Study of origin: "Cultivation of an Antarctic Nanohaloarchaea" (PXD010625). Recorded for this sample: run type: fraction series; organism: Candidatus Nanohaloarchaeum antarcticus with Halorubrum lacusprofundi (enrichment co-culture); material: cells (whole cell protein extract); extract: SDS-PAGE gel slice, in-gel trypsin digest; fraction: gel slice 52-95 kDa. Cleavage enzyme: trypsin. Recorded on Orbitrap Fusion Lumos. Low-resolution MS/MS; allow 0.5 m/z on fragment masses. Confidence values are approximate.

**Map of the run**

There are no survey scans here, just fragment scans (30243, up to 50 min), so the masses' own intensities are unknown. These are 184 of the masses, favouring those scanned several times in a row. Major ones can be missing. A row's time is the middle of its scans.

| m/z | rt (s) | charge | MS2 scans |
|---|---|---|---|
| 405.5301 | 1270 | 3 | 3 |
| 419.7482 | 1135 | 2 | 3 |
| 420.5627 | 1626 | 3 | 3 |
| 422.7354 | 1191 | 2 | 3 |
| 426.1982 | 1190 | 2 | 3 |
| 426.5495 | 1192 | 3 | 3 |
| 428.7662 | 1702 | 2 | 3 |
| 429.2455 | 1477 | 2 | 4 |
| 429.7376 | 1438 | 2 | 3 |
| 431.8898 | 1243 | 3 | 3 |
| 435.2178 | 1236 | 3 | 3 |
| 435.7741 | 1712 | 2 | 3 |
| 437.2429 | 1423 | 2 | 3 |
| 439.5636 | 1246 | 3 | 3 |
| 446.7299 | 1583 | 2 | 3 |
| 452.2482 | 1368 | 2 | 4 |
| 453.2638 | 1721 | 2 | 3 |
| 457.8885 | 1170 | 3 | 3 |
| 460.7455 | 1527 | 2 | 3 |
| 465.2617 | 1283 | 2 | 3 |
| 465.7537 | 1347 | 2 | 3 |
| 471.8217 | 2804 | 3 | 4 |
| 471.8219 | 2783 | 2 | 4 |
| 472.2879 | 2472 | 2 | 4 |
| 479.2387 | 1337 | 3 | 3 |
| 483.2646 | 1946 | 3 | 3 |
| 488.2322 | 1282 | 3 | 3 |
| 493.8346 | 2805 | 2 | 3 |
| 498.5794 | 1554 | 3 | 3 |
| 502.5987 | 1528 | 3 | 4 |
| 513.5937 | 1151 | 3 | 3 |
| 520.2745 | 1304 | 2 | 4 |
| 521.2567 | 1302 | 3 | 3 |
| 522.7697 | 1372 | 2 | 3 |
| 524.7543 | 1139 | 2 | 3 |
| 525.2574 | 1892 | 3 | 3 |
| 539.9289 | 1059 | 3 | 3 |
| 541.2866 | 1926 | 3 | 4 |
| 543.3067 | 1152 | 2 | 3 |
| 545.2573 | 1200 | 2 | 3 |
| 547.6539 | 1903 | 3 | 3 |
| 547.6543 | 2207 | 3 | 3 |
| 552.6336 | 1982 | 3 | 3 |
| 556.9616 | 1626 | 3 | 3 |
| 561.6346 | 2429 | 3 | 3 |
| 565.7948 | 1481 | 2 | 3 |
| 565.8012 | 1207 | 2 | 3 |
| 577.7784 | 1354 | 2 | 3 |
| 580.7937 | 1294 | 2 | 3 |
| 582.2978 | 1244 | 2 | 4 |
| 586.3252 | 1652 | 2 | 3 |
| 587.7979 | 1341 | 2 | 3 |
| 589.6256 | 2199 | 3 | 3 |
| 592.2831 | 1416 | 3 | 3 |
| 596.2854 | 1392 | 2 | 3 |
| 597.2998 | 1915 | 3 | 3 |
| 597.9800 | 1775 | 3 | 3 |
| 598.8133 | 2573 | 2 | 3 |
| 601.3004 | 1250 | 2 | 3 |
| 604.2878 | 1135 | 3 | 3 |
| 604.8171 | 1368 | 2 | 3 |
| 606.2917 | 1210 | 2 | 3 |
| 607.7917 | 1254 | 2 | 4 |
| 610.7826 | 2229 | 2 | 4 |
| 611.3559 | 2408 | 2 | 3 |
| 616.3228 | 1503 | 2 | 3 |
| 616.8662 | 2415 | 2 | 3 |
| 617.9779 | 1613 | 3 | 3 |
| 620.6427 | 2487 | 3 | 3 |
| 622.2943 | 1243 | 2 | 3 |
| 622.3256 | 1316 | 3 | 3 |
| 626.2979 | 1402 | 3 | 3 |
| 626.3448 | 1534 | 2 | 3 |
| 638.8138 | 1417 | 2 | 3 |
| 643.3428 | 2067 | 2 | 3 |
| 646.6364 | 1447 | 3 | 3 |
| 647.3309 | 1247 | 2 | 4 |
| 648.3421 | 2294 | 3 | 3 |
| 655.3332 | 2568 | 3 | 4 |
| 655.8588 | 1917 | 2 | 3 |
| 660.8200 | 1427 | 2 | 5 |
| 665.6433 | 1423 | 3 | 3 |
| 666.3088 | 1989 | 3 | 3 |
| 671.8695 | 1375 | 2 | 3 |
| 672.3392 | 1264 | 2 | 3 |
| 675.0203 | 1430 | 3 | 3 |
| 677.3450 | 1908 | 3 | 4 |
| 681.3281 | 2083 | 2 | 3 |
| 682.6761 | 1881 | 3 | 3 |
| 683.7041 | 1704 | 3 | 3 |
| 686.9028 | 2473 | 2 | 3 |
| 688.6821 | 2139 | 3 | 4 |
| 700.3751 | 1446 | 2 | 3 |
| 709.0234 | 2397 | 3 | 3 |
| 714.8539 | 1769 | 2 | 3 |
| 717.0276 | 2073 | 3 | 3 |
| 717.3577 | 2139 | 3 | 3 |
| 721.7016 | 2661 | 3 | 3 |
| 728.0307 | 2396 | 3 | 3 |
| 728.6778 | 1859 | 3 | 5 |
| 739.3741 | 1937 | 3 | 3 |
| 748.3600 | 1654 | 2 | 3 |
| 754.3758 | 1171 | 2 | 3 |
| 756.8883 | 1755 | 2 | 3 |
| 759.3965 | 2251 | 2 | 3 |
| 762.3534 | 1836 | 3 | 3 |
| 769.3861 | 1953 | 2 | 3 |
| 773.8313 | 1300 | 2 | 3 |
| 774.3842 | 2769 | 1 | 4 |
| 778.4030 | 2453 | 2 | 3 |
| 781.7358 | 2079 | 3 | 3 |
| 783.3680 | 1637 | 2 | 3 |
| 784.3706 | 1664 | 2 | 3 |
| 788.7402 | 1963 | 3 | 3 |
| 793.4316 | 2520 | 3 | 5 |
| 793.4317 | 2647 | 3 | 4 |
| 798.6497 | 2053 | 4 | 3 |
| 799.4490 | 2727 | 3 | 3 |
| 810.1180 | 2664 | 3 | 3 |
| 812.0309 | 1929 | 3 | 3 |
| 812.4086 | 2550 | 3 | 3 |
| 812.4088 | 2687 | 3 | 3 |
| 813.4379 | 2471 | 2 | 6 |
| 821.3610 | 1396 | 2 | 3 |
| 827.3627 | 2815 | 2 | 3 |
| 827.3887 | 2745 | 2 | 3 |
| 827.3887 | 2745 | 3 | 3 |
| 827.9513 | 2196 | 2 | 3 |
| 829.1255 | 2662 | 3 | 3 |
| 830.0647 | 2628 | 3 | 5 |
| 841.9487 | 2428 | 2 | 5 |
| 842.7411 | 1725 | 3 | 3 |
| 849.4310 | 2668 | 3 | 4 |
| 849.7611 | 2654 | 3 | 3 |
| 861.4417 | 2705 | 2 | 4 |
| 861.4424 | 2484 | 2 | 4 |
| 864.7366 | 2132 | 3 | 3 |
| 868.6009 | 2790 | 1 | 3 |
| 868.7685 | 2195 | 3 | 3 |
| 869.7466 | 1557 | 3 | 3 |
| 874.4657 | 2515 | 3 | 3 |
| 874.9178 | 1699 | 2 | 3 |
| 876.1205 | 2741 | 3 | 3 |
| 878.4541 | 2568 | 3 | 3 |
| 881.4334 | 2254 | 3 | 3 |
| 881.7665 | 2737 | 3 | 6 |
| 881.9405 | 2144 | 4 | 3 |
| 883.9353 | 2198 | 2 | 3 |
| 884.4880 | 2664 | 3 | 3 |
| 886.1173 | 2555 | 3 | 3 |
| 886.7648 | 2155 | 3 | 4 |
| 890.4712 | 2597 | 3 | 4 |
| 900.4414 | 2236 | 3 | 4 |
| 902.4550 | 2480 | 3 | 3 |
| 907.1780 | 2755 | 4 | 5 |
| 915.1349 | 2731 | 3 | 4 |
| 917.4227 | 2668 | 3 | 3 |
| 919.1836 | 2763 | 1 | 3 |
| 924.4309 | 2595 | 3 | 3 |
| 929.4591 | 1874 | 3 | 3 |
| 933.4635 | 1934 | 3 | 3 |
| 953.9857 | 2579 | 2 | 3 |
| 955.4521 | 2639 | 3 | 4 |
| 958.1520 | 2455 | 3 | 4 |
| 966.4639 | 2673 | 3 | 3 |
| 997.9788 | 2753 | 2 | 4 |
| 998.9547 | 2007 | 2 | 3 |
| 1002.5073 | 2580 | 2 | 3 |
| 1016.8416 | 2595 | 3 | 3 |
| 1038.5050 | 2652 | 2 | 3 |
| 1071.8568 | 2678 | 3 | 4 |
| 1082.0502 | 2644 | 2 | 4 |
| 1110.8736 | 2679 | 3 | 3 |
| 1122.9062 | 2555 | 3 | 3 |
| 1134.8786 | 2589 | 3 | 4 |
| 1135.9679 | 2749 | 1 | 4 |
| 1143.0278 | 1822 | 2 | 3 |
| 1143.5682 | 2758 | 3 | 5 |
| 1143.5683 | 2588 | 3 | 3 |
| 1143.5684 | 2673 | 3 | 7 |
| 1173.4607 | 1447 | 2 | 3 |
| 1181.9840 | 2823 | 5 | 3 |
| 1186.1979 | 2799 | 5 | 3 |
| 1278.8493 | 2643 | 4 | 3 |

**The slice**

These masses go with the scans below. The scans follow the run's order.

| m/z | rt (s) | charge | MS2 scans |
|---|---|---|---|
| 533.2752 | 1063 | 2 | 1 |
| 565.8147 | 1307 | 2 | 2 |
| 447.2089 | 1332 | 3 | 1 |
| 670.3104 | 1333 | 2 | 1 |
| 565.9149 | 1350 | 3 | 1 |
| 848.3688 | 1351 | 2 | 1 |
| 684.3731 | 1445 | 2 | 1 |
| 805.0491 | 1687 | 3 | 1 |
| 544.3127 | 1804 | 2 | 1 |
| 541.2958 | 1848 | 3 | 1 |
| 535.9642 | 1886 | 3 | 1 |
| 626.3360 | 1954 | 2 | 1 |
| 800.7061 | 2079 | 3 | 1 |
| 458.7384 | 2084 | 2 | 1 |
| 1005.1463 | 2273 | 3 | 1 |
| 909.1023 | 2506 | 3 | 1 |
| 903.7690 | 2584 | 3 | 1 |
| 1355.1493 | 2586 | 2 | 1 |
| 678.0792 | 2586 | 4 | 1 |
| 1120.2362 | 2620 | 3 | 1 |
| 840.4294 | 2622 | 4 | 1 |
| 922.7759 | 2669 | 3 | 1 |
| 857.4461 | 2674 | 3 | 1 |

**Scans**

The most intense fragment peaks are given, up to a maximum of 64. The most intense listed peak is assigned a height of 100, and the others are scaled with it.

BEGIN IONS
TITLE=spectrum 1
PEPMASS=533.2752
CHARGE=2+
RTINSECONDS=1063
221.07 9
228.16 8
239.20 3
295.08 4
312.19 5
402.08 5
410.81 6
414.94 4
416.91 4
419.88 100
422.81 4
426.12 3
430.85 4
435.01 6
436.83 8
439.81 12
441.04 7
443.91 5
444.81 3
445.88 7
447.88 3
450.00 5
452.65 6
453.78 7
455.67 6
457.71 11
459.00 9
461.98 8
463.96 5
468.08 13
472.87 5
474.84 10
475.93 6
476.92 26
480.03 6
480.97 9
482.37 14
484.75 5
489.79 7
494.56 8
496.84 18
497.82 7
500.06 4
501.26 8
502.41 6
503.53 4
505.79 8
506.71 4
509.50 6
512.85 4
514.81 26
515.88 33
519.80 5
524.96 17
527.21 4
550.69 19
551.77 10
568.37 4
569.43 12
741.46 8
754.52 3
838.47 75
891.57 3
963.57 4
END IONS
First choice: INPGDKEHR
Conf.: confident
Explained peaks: 312.19 (y2) | 569.43 (y4) | 741.46 (y6) | 838.47 (y7) | 419.88 (y7^2) | 476.92 (y8^2) | 228.16 (b2) | 754.52 (b7) | 891.57 (b8)

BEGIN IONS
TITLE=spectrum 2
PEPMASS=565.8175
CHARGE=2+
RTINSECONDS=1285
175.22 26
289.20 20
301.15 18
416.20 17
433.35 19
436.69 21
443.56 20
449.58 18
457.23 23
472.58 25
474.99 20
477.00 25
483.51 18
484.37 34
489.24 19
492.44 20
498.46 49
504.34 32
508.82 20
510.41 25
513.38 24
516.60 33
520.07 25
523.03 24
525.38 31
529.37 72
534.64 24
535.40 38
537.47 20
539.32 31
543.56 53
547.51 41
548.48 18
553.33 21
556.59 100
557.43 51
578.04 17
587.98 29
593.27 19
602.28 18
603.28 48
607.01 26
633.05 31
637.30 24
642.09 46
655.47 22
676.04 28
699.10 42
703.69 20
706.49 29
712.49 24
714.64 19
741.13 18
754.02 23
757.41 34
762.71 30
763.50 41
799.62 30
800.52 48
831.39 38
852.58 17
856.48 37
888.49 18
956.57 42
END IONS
First choice: VDGRTLVNTR
Conf.: tentative
Explained peaks: 175.22 (y1) | 489.24 (y4) | 602.28 (y5) | 516.60 (y9^2) | 529.37 (b5) | 956.57 (b9) | 556.59 (prec-18^2)

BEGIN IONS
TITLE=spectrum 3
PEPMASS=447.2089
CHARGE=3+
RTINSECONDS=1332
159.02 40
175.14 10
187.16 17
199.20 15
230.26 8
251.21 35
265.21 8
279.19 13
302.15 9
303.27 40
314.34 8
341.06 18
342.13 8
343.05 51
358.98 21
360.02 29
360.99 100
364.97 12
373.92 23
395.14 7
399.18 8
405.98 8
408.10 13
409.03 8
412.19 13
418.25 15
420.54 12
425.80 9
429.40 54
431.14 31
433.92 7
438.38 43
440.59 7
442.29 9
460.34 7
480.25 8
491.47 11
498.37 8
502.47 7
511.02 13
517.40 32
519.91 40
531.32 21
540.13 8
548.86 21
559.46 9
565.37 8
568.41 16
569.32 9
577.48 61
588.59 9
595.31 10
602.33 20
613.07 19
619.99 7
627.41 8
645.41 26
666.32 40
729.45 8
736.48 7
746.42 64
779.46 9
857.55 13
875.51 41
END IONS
First choice: DADYETQVDKR
Conf.: confident
Explained peaks: 175.14 (y1) | 303.27 (y2) | 418.25 (y3) | 517.40 (y4) | 645.41 (y5) | 746.42 (y6) | 373.92 (y6^2) | 875.51 (y7) | 438.38 (y7^2) | 519.91 (y8^2) | 577.48 (y9^2) | 613.07 (y10^2) | 187.16 (b2) | 302.15 (b3) | 412.19 (b7^2) | 627.41 (y5-18) | 314.34 (y5-18^2) | 729.45 (y6-17) | 159.02 (a2)

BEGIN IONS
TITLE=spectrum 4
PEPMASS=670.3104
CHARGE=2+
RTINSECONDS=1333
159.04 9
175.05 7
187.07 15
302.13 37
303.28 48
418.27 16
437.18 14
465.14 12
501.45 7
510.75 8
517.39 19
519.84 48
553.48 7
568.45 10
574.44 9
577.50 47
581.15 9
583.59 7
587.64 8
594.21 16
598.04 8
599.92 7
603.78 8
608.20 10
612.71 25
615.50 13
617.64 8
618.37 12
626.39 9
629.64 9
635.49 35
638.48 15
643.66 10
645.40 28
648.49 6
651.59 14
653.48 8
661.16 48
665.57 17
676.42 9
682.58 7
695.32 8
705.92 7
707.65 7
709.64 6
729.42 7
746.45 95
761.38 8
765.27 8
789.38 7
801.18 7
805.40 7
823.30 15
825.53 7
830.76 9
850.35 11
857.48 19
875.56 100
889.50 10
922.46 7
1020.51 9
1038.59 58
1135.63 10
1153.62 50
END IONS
The same neutral mass as scan 3, at another charge and at about the same time. Shared peaks include scan 3's y2, y3, y4, y5, y6, y7, y8^2 and y9^2.
First choice: DADYETQVDKR
Conf.: confident
Explained peaks: 175.05 (y1) | 303.28 (y2) | 418.27 (y3) | 517.39 (y4) | 645.40 (y5) | 746.45 (y6) | 875.56 (y7) | 1038.59 (y8) | 519.84 (y8^2) | 1153.62 (y9) | 577.50 (y9^2) | 187.07 (b2) | 302.13 (b3) | 465.14 (b4) | 594.21 (b5) | 695.32 (b6) | 823.30 (b7) | 922.46 (b8) | 729.42 (y6-17) | 857.48 (y7-18) | 1135.63 (y9-18) | 568.45 (y9-18^2) | 603.78 (y10-18^2) | 805.40 (b7-18) | 159.04 (a2) | 437.18 (a4) | 1020.51 (y8-18 or b9-17) | 661.16 (prec-18^2)

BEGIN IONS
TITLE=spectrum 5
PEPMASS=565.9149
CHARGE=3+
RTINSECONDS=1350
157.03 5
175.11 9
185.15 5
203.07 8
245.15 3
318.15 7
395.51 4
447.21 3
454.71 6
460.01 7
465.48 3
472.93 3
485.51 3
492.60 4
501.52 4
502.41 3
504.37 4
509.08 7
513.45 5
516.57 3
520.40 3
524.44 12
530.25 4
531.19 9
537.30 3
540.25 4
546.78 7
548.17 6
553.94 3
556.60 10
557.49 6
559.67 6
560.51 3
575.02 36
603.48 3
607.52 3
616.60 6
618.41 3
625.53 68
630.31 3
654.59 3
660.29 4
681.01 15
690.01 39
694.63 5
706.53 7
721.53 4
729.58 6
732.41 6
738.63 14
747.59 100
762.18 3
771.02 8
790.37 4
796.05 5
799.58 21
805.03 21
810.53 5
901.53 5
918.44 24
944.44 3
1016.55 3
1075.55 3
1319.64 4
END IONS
First choice: SDDETTEETERIDR
Conf.: confident
Explained peaks: 175.11 (y1) | 918.44 (y7) | 524.44 (y8^2) | 575.02 (y9^2) | 625.53 (y10^2) | 690.01 (y11^2) | 747.59 (y12^2) | 805.03 (y13^2) | 203.07 (b2) | 318.15 (b3) | 447.21 (b4) | 548.17 (b5) | 681.01 (y11-18^2) | 185.15 (b2-18) | 530.25 (b5-18) | 531.19 (b5-17 or y13-18^3) | 738.63 (y12-18^2 or y12-17^2)

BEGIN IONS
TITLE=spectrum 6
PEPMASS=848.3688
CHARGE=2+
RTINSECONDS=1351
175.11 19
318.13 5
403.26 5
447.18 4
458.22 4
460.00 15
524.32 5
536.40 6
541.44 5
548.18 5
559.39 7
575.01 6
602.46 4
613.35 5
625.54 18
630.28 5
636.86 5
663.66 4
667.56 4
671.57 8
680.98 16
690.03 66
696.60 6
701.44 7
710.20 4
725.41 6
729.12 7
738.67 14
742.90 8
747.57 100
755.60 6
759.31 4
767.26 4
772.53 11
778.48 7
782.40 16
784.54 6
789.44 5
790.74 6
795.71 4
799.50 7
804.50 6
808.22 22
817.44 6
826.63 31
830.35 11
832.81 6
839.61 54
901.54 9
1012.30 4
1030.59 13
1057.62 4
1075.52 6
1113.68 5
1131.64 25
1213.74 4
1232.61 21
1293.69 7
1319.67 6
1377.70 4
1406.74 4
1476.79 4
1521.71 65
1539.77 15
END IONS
Same neutral mass as scan 5, in a different charge state and at about the same time. Shared peaks include that scan's b3, b4, b5, y8^2, y9^2, y10^2, y11^2 and y12^2.
First choice: SDDETTEETERIDR
Conf.: confident
Explained peaks: 403.26 (y3) | 559.39 (y4) | 789.44 (y6) | 460.00 (y7^2) | 524.32 (y8^2) | 575.01 (y9^2) | 625.54 (y10^2) | 690.03 (y11^2) | 747.57 (y12^2) | 318.13 (b3) | 447.18 (b4) | 548.18 (b5) | 778.48 (b7) | 1293.69 (b11) | 1406.74 (b12) | 1521.71 (b13) | 541.44 (y4-18) | 671.57 (y5-17) | 772.53 (y6-17) | 901.54 (y7-17) | 1030.59 (y8-17) | 1131.64 (y9-17) | 1232.61 (y10-17) | 680.98 (y11-18^2) | 1476.79 (y12-17) | 738.67 (y12-18^2) | 175.11 (y1 or a2) | 839.61 (prec-18^2)

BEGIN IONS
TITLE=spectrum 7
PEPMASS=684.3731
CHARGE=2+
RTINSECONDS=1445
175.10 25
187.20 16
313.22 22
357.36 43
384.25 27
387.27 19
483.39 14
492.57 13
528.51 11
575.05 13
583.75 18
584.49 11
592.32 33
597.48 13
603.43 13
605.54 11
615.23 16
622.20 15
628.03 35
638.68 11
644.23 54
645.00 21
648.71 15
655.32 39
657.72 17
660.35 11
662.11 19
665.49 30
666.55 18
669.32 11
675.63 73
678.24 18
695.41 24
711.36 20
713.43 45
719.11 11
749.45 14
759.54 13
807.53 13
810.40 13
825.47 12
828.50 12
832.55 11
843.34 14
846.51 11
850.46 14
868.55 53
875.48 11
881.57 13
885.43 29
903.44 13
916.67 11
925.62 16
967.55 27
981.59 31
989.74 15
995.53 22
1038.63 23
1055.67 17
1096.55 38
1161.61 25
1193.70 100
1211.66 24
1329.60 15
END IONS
First choice: LAQAVGDVARPDR
Conf.: confident
Explained peaks: 175.10 (y1) | 387.27 (y3) | 713.43 (y6) | 357.36 (y6^2) | 828.50 (y7) | 885.43 (y8) | 1055.67 (y10) | 528.51 (y10^2) | 592.32 (y11^2) | 628.03 (y12^2) | 313.22 (b3) | 384.25 (b4) | 483.39 (b5) | 655.32 (b7) | 825.47 (b9) | 981.59 (b10) | 1193.70 (b12) | 695.41 (y6-18) | 810.40 (y7-18) | 967.55 (y9-17) | 807.53 (b9-18) | 597.48 (b12^2 or y5-17) | 675.63 (prec-18^2)

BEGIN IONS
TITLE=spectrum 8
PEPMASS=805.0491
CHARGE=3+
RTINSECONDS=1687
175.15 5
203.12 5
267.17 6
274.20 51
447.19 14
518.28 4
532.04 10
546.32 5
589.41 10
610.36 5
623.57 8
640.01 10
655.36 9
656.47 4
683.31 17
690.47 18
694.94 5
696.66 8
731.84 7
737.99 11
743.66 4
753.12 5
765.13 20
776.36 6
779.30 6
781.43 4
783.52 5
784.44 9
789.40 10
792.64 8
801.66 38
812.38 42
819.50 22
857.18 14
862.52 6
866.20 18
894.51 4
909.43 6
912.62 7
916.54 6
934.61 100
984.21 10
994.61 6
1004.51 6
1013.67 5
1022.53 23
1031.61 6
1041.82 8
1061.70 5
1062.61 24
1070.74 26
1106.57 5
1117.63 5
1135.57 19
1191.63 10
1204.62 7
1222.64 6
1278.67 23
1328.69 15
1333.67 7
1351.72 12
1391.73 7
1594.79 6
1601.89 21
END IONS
First choice: SDEDVHEPLLSEKDETTVDVR
Conf.: confident
Explained peaks: 274.20 (y2) | 589.41 (y5) | 690.47 (y6) | 819.50 (y7) | 1062.61 (y9) | 532.04 (y9^2) | 1191.63 (y10) | 1278.67 (y11) | 640.01 (y11^2) | 1391.73 (y12) | 696.66 (y12^2) | 753.12 (y13^2) | 1601.89 (y14) | 801.66 (y14^2) | 866.20 (y15^2) | 984.21 (y17^2) | 1041.82 (y18^2) | 737.99 (y19^3) | 203.12 (b2) | 447.19 (b4) | 546.32 (b5) | 683.31 (b6) | 812.38 (b7) | 909.43 (b8) | 1022.53 (b9) | 1135.57 (b10) | 1222.64 (b11) | 1351.72 (b12) | 1594.79 (b14) | 862.52 (b15^2) | 1070.74 (b19^2) | 916.54 (y8-18) | 792.64 (y14-18^2) | 857.18 (y15-18^2) | 1117.63 (b10-18) | 1204.62 (b11-18) | 1333.67 (b12-18) | 1061.70 (b19-18^2) | 518.28 (a5) | 655.36 (a6) | 784.44 (a7) | 994.61 (a9) | 934.61 (y8 or y16^2)

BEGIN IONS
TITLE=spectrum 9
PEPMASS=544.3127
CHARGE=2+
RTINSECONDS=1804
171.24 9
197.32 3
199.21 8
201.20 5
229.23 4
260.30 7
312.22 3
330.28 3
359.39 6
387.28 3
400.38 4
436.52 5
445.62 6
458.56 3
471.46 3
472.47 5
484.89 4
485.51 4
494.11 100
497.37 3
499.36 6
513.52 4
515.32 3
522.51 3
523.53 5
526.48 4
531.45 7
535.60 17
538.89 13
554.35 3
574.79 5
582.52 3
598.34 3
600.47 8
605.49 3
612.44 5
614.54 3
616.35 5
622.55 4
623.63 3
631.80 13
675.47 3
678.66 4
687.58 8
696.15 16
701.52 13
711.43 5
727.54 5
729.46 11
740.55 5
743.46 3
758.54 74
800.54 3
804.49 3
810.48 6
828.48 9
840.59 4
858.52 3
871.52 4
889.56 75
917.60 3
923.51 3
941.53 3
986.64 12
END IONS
First choice: TPMGTQIVLK
Conf.: confident
Explained peaks: 260.30 (y2) | 359.39 (y3) | 472.47 (y4) | 600.47 (y5) | 701.52 (y6) | 758.54 (y7) | 889.56 (y8) | 986.64 (y9) | 494.11 (y9^2) | 199.21 (b2) | 330.28 (b3) | 387.28 (b4) | 616.35 (b6) | 729.46 (b7) | 828.48 (b8) | 941.53 (b9) | 740.55 (y7-18) | 871.52 (y8-18) | 312.22 (b3-18) | 598.34 (b6-18) | 711.43 (b7-18) | 810.48 (b8-18) | 923.51 (b9-18) | 171.24 (a2) | 800.54 (a8) | 535.60 (prec-18^2)

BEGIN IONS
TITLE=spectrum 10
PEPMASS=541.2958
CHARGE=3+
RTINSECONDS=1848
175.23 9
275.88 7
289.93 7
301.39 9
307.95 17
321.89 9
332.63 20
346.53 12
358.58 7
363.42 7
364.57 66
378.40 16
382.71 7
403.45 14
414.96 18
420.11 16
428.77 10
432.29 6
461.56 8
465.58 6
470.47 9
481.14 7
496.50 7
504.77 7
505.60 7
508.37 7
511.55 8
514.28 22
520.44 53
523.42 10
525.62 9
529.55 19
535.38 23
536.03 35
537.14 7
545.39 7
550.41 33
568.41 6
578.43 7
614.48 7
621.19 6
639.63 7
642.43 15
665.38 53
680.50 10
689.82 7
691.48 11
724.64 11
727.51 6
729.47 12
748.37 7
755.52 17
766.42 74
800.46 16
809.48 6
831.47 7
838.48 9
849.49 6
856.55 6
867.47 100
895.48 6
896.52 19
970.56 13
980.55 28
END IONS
First choice: M(ox)RKPLLTTDFLDR
Conf.: confident
Explained peaks: 175.23 (y1) | 550.41 (y4) | 275.88 (y4^2) | 665.38 (y5) | 766.42 (y6) | 867.47 (y7) | 980.55 (y8) | 432.29 (b3) | 642.43 (b5) | 321.89 (b5^2) | 755.52 (b6) | 378.40 (b6^2) | 856.55 (b7) | 428.77 (b7^2) | 724.64 (b12^2) | 748.37 (y6-18) | 849.49 (y7-18) | 470.47 (b8-18^2) | 535.38 (prec-18^3)

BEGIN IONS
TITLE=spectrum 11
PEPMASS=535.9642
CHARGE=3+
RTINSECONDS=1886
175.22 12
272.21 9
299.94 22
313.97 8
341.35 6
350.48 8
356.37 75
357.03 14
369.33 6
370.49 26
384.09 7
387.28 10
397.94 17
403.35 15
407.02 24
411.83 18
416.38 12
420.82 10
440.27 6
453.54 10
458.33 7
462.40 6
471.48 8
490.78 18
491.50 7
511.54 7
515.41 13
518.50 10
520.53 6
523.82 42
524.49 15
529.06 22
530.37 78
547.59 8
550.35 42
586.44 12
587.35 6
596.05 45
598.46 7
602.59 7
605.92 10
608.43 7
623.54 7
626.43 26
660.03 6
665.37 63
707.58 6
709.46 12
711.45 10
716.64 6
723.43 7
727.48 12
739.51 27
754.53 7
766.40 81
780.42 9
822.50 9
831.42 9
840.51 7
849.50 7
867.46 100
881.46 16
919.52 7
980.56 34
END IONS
Compared with scan 10, this peptide measures about 15.99 Da lighter. Recurring here: that scan's y1, y4, y5, y6, y7 and y8. Shifted by that mass, divided by the ion's charge: that scan's b3 to 416.38, b5 to 626.43, b6 to 739.51, b6^2 to 370.49, b7 to 840.51.
First choice: MRKPLLTTDFLDR
Conf.: confident
Explained peaks: 175.22 (y1) | 403.35 (y3) | 550.35 (y4) | 665.37 (y5) | 766.40 (y6) | 867.46 (y7) | 980.56 (y8) | 490.78 (y8^2) | 547.59 (y9^2) | 596.05 (y10^2) | 660.03 (y11^2) | 416.38 (b3) | 626.43 (b5) | 739.51 (b6) | 370.49 (b6^2) | 840.51 (b7) | 420.82 (b7^2) | 471.48 (b8^2) | 529.06 (b9^2) | 602.59 (b10^2) | 716.64 (b12^2) | 272.21 (y2-18) | 849.50 (y7-18) | 608.43 (b5-18) | 822.50 (b7-18) | 411.83 (b7-18^2) | 462.40 (b8-18^2) | 707.58 (b12-18^2) | 598.46 (a5) | 530.37 (prec-18^3)

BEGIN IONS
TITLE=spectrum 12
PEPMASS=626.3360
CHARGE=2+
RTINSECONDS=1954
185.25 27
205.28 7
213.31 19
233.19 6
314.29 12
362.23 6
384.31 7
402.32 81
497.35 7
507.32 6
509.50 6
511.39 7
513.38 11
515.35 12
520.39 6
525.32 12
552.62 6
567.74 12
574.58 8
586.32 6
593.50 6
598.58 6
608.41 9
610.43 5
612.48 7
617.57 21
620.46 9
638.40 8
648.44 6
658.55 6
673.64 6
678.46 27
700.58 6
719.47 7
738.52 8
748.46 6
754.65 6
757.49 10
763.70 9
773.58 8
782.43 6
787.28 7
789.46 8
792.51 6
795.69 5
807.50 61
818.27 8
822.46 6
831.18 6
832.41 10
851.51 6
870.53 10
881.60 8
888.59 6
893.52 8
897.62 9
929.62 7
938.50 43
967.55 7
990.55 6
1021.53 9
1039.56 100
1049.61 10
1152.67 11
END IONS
First choice: VLTMEYIPGTK
Conf.: fairly confident
Explained peaks: 402.32 (y4) | 515.35 (y5) | 678.46 (y6) | 807.50 (y7) | 938.50 (y8) | 1039.56 (y9) | 520.39 (y9^2) | 1152.67 (y10) | 213.31 (b2) | 314.29 (b3) | 384.31 (y4-18) | 497.35 (y5-18) | 789.46 (y7-18) | 1021.53 (y9-18) | 719.47 (b6-18) | 832.41 (b7-18) | 929.62 (b8-18) | 185.25 (a2) | 822.46 (a7) | 617.57 (prec-18^2)

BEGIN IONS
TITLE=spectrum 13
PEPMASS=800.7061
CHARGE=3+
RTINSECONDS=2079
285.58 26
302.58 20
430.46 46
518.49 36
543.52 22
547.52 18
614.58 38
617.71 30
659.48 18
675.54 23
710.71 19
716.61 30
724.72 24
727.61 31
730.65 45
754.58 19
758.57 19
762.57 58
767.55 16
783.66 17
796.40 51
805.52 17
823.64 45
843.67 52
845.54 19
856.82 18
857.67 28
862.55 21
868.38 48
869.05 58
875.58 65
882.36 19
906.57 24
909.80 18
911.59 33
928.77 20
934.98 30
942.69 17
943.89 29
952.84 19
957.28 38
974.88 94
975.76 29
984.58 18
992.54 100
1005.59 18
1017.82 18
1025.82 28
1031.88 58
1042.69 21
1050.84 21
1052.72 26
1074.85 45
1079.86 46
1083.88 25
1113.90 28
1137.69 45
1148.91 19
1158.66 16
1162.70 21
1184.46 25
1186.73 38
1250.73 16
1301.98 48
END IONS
First choice: unidentified

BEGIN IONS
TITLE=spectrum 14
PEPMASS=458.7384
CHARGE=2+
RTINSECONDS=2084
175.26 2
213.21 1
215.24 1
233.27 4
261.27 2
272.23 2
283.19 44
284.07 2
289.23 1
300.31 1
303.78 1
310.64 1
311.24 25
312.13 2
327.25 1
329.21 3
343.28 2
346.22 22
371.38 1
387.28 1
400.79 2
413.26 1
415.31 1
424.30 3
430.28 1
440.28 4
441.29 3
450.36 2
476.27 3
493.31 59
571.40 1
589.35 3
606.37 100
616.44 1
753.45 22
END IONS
First choice: YFLFGGGR
Conf.: confident
Explained peaks: 346.22 (y4) | 493.31 (y5) | 606.37 (y6) | 753.45 (y7) | 311.24 (b2) | 424.30 (b3) | 329.21 (y4-17) | 476.27 (y5-17) | 589.35 (y6-17) | 283.19 (a2)

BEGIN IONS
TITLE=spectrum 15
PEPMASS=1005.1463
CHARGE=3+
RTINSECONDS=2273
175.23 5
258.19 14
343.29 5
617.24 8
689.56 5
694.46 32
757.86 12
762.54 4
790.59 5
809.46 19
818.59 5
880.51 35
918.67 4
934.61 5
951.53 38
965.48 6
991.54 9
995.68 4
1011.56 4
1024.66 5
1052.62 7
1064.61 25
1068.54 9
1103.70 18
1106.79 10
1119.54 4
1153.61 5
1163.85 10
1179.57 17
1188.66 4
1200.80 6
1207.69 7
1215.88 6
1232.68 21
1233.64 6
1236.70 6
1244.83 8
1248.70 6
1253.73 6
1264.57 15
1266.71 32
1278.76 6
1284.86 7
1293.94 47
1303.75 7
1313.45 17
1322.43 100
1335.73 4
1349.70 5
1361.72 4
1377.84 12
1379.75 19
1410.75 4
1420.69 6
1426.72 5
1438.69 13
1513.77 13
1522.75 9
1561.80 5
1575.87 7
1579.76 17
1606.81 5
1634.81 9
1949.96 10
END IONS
First choice: ADAIGPYDNDRYSPVLSDLAADGTVFDR
Conf.: confident
Explained peaks: 175.23 (y1) | 694.46 (y6) | 809.46 (y7) | 880.51 (y8) | 951.53 (y9) | 1064.61 (y10) | 1179.57 (y11) | 1266.71 (y12) | 1379.75 (y13) | 1575.87 (y15) | 991.54 (y18^2) | 1163.85 (y21^2) | 1293.94 (y23^2) | 1322.43 (y24^2) | 258.19 (b3) | 1188.66 (b11) | 1438.69 (b13) | 1634.81 (b15) | 1949.96 (b18) | 1248.70 (y12-18) | 1361.72 (y13-18) | 1284.86 (y23-18^2) | 1313.45 (y24-18^2) | 343.29 (a4)

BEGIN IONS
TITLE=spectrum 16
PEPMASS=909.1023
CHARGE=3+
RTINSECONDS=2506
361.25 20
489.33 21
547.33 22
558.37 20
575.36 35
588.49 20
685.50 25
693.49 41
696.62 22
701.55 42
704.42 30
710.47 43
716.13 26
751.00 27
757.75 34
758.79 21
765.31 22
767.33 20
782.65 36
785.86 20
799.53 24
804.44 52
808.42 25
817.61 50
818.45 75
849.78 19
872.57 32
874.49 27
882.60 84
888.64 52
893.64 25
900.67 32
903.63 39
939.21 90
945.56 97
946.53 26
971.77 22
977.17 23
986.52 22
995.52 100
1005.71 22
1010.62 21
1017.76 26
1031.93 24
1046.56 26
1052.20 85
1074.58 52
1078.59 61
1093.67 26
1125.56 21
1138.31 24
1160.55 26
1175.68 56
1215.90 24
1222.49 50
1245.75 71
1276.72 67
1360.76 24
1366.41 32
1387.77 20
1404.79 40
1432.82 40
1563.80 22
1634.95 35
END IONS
First choice: FM(ox)LENLEEAEVQTTEGAIETLGER
Conf.: confident
Explained peaks: 361.25 (y3) | 575.36 (y5) | 704.42 (y6) | 817.61 (y7) | 888.64 (y8) | 945.56 (y9) | 1074.58 (y10) | 1175.68 (y11) | 588.49 (y11^2) | 1276.72 (y12) | 1404.79 (y13) | 1093.67 (b9) | 547.33 (b9^2) | 1222.49 (b10) | 558.37 (y5-17) | 799.53 (y7-18) | 1387.77 (y13-17) | 946.53 (y9 M+1)

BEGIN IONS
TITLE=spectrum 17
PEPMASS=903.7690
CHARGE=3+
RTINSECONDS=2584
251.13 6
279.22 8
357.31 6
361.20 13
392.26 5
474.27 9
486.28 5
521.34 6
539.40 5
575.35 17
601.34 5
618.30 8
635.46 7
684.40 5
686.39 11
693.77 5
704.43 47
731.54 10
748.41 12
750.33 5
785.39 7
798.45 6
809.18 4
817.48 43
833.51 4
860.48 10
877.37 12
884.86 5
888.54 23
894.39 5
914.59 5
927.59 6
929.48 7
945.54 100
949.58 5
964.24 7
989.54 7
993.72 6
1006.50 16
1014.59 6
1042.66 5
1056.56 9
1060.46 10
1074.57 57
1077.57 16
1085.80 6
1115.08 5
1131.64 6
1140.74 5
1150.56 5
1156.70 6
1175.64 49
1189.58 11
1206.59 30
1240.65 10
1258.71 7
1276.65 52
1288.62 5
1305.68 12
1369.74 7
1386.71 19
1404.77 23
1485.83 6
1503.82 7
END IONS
Compared with scan 16, the neutral mass is about 16.00 Da lighter. Recurring here: that scan's y6, y7, y8, y9, y10, y11, y12 and y13. Shifted by that mass: that scan's b9 to 1077.57, b10 to 1206.59.
First choice: FMLENLEEAEVQTTEGAIETLGER
Conf.: confident
Explained peaks: 361.20 (y3) | 474.27 (y4) | 575.35 (y5) | 704.43 (y6) | 817.48 (y7) | 888.54 (y8) | 945.54 (y9) | 1074.57 (y10) | 1175.64 (y11) | 1276.65 (y12) | 1404.77 (y13) | 1503.82 (y14) | 279.22 (b2) | 392.26 (b3) | 521.34 (b4) | 635.46 (b5) | 748.41 (b6) | 877.37 (b7) | 1006.50 (b8) | 1077.57 (b9) | 1206.59 (b10) | 1305.68 (b11) | 686.39 (y6-18) | 927.59 (y9-18) | 1056.56 (y10-18) | 1258.71 (y12-18) | 1386.71 (y13-18) | 1485.83 (y14-18) | 1150.56 (y21-18^2) | 618.30 (b5-17) | 860.48 (b7-17) | 989.54 (b8-17) | 1060.46 (b9-17) | 1189.58 (b10-17) | 1288.62 (b11-17) | 251.13 (a2)

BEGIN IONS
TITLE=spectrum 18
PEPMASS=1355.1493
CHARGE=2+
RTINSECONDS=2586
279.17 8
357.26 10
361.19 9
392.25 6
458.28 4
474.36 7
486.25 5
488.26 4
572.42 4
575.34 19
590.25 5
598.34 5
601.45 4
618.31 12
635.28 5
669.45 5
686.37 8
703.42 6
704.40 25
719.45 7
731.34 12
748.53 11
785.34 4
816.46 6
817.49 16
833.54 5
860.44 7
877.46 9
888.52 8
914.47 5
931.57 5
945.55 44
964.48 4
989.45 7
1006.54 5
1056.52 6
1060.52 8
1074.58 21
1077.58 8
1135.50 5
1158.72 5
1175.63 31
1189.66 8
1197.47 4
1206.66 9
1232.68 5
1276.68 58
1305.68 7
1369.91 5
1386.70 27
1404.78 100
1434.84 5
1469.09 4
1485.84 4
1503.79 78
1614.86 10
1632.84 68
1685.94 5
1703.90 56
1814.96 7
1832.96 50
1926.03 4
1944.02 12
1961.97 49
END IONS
Same neutral mass as scan 17, at another charge and at about the same time. The peaks in common include scan 17's y7, y8, y9, y10, y11, y12, y13 and y14.
First choice: FMLENLEEAEVQTTEGAIETLGER
Conf.: confident
Explained peaks: 361.19 (y3) | 474.36 (y4) | 575.34 (y5) | 704.40 (y6) | 817.49 (y7) | 888.52 (y8) | 945.55 (y9) | 1074.58 (y10) | 1175.63 (y11) | 1276.68 (y12) | 1404.78 (y13) | 1503.79 (y14) | 1632.84 (y15) | 1703.90 (y16) | 1832.96 (y17) | 1961.97 (y18) | 279.17 (b2) | 392.25 (b3) | 635.28 (b5) | 748.53 (b6) | 877.46 (b7) | 1006.54 (b8) | 1077.58 (b9) | 1206.66 (b10) | 1305.68 (b11) | 686.37 (y6-18) | 1056.52 (y10-18) | 1158.72 (y11-17) | 1386.70 (y13-18) | 1485.84 (y14-18) | 1614.86 (y15-18) | 1685.94 (y16-18) | 1814.96 (y17-18) | 1944.02 (y18-18) | 618.31 (b5-17) | 731.34 (b6-17) | 860.44 (b7-17) | 989.45 (b8-17) | 1060.52 (b9-17) | 1189.66 (b10-17)

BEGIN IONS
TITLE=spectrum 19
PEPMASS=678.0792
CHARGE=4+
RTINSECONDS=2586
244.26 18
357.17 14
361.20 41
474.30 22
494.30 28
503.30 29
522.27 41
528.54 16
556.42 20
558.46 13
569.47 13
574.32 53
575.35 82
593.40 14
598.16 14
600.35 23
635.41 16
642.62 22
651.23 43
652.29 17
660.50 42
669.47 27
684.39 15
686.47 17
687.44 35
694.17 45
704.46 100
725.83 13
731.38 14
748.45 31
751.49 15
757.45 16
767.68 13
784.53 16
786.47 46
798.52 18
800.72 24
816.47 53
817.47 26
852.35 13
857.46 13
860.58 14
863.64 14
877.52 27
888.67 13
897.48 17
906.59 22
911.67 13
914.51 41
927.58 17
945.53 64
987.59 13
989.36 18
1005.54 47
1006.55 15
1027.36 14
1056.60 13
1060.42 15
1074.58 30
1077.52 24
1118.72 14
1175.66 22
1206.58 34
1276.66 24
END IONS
Same neutral mass as scan 17, at another charge and at about the same time. Recurring here: that scan's y3, y4, y5, y6, y9, y10, y11 and y12.
First choice: FMLENLEEAEVQTTEGAIETLGER
Conf.: confident
Explained peaks: 361.20 (y3) | 474.30 (y4) | 575.35 (y5) | 704.46 (y6) | 945.53 (y9) | 1074.58 (y10) | 1175.66 (y11) | 1276.66 (y12) | 852.35 (y16^2) | 635.41 (b5) | 748.45 (b6) | 877.52 (b7) | 1077.52 (b9) | 1206.58 (b10) | 911.67 (b16^2) | 1118.72 (b20^2) | 1056.60 (y10-18) | 503.30 (b4-18) | 731.38 (b6-17)

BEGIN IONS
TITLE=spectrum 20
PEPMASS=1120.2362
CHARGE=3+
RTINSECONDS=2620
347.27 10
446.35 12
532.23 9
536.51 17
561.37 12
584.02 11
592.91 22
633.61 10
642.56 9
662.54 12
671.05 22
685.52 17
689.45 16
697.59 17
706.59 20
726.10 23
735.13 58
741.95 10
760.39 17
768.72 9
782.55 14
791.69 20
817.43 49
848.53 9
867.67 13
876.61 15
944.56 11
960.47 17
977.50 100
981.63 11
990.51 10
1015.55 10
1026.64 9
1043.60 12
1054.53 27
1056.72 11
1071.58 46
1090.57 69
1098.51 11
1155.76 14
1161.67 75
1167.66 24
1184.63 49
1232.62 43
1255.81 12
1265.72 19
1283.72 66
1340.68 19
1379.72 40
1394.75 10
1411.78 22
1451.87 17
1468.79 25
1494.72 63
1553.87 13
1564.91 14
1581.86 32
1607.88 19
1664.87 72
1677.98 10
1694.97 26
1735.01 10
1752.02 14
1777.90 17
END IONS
First choice: QSVEDADRAVIVGAGLLGIDFAAIC(cam)GAQDVEAK
Conf.: confident
Explained peaks: 347.27 (y3) | 446.35 (y4) | 561.37 (y5) | 689.45 (y6) | 760.39 (y7) | 817.43 (y8) | 977.50 (y9) | 1090.57 (y10) | 1161.67 (y11) | 1232.62 (y12) | 1379.72 (y13) | 1494.72 (y14) | 1607.88 (y15) | 1664.87 (y16) | 1777.90 (y17) | 1071.58 (b10) | 536.51 (b10^2) | 1184.63 (b11) | 592.91 (b11^2) | 1283.72 (b12) | 642.56 (b12^2) | 1340.68 (b13) | 671.05 (b13^2) | 1411.78 (b14) | 706.59 (b14^2) | 1468.79 (b15) | 735.13 (b15^2) | 1581.86 (b16) | 791.69 (b16^2) | 1694.97 (b17) | 1752.02 (b18) | 876.61 (b18^2) | 990.51 (b20^2) | 960.47 (y9-17) | 1054.53 (b10-17) | 1167.66 (b11-17) | 1265.72 (b12-18) | 1394.75 (b14-17) | 782.55 (b16-18^2) | 1677.98 (b17-17) | 867.67 (b18-18^2) | 981.63 (b20-18^2) | 1043.60 (a10)

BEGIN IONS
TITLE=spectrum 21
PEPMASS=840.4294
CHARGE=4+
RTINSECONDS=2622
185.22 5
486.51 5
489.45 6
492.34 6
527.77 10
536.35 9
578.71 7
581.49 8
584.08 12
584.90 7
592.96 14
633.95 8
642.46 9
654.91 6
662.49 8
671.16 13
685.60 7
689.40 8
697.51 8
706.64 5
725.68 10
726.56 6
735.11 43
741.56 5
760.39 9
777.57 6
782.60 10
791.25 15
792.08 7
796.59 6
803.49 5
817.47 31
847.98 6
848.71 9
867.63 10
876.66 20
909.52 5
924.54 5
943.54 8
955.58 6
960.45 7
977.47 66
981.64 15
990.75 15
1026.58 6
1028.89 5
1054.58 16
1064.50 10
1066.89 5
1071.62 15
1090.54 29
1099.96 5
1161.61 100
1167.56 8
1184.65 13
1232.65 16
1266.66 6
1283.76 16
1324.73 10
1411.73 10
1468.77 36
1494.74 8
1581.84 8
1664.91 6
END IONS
Same neutral mass as scan 20, at another charge and at about the same time. The peaks in common include that scan's y7, y8, y9, y10, y11, y12, y14 and y16.
First choice: QSVEDADRAVIVGAGLLGIDFAAIC(cam)GAQDVEAK
Conf.: confident
Explained peaks: 689.40 (y6) | 760.39 (y7) | 817.47 (y8) | 977.47 (y9) | 489.45 (y9^2) | 1090.54 (y10) | 1161.61 (y11) | 581.49 (y11^2) | 1232.65 (y12) | 1494.74 (y14) | 1664.91 (y16) | 1071.62 (b10) | 536.35 (b10^2) | 1184.65 (b11) | 592.96 (b11^2) | 1283.76 (b12) | 642.46 (b12^2) | 671.16 (b13^2) | 1411.73 (b14) | 706.64 (b14^2) | 1468.77 (b15) | 735.11 (b15^2) | 1581.84 (b16) | 791.25 (b16^2) | 847.98 (b17^2) | 876.66 (b18^2) | 990.75 (b20^2) | 1064.50 (b21^2) | 960.45 (y9-17) | 955.58 (b9-17) | 1054.58 (b10-17) | 1167.56 (b11-17) | 1266.66 (b12-17) | 697.51 (b14-18^2) | 782.60 (b16-18^2) | 867.63 (b18-18^2) | 981.64 (b20-18^2)

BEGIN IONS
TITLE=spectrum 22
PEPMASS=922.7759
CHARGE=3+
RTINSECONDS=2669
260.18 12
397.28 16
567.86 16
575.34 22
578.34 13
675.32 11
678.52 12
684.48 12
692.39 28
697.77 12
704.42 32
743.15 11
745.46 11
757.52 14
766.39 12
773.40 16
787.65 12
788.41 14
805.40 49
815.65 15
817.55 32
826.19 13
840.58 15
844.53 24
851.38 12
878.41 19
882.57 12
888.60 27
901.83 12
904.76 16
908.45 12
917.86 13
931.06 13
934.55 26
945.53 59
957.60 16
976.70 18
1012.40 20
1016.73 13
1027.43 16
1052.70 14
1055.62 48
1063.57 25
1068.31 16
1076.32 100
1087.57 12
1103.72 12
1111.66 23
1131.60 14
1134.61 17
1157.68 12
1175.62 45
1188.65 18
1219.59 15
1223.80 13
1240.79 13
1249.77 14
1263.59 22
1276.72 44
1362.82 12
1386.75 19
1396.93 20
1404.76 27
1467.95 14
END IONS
Relative to scan 19, the neutral mass is about 57.02 Da heavier. Recurring here: that scan's y5, y6, y9, y11 and y12. Shifted by that mass: that scan's b5 to 692.39, b6 to 805.40, b7 to 934.55, b9 to 1134.61, b10 to 1263.59.
First choice: (cam)-FMLENLEEAEVQTTEGAIETLGER
Conf.: leaning
Explained peaks: 575.34 (y5) | 704.42 (y6) | 817.55 (y7) | 888.60 (y8) | 945.53 (y9) | 1175.62 (y11) | 1276.72 (y12) | 1404.76 (y13) | 578.34 (b4) | 692.39 (b5) | 805.40 (b6) | 934.55 (b7) | 1063.57 (b8) | 1134.61 (b9) | 1263.59 (b10) | 1362.82 (b11) | 1157.68 (y11-18) | 1386.75 (y13-18) | 675.32 (b5-17) | 788.41 (b6-17) | 931.06 (b16-18^2) | 1087.57 (b19-18^2)

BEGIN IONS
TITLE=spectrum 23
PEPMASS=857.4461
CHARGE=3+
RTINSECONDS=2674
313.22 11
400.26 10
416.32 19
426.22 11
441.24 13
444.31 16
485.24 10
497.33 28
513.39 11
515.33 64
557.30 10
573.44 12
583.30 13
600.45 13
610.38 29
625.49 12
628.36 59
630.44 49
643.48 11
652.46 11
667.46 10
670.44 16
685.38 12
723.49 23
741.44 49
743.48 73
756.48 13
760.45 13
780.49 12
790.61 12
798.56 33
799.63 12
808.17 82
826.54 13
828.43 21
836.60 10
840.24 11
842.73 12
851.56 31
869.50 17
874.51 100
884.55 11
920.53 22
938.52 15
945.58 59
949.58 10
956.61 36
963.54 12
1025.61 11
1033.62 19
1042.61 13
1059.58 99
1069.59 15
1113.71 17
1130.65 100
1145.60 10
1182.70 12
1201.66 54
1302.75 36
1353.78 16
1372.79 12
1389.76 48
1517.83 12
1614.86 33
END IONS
First choice: DGSLAALLGASPGASTAANAMIDVLQR
Conf.: confident
Explained peaks: 416.32 (y3) | 630.44 (y5) | 743.48 (y6) | 874.51 (y7) | 945.58 (y8) | 1059.58 (y9) | 1130.65 (y10) | 1201.66 (y11) | 1302.75 (y12) | 1389.76 (y13) | 1517.83 (y15) | 1614.86 (y16) | 808.17 (y16^2) | 444.31 (b5) | 628.36 (b7) | 741.44 (b8) | 798.56 (b9) | 869.50 (b10) | 956.61 (b11) | 685.38 (b16^2) | 756.48 (b18^2) | 1042.61 (y9-17) | 1113.71 (y10-17) | 426.22 (b5-18) | 610.38 (b7-18) | 723.49 (b8-18) | 780.49 (b9-18) | 938.52 (b11-18) | 1025.61 (a12) | 497.33 (y4-18 or b6-18) | 515.33 (y4 or b6) | 799.63 (b9 M+1)

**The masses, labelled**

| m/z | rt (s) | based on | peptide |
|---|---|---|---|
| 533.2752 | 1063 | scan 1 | INPGDKEHR |
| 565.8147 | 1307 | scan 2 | VDGRTLVNTR (uncertain) |
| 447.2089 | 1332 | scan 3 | DADYETQVDKR |
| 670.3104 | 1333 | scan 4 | DADYETQVDKR |
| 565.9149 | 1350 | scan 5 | SDDETTEETERIDR |
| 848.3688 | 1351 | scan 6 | SDDETTEETERIDR |
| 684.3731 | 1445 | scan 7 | LAQAVGDVARPDR |
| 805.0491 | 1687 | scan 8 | SDEDVHEPLLSEKDETTVDVR |
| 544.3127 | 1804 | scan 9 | TPMGTQIVLK |
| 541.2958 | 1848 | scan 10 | M(ox)RKPLLTTDFLDR |
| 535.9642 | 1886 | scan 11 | MRKPLLTTDFLDR |
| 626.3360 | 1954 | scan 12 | VLTMEYIPGTK |
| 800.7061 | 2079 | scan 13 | no label |
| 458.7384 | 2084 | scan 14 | YFLFGGGR |
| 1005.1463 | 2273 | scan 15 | ADAIGPYDNDRYSPVLSDLAADGTVFDR |
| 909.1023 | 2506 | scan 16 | FM(ox)LENLEEAEVQTTEGAIETLGER |
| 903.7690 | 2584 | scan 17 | FMLENLEEAEVQTTEGAIETLGER |
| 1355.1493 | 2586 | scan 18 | FMLENLEEAEVQTTEGAIETLGER |
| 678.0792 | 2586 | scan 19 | FMLENLEEAEVQTTEGAIETLGER |
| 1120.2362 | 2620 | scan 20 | QSVEDADRAVIVGAGLLGIDFAAIC(cam)GAQDVEAK |
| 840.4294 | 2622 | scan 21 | QSVEDADRAVIVGAGLLGIDFAAIC(cam)GAQDVEAK |
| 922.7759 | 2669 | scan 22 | (cam)-FMLENLEEAEVQTTEGAIETLGER (uncertain) |
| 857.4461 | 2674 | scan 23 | DGSLAALLGASPGASTAANAMIDVLQR |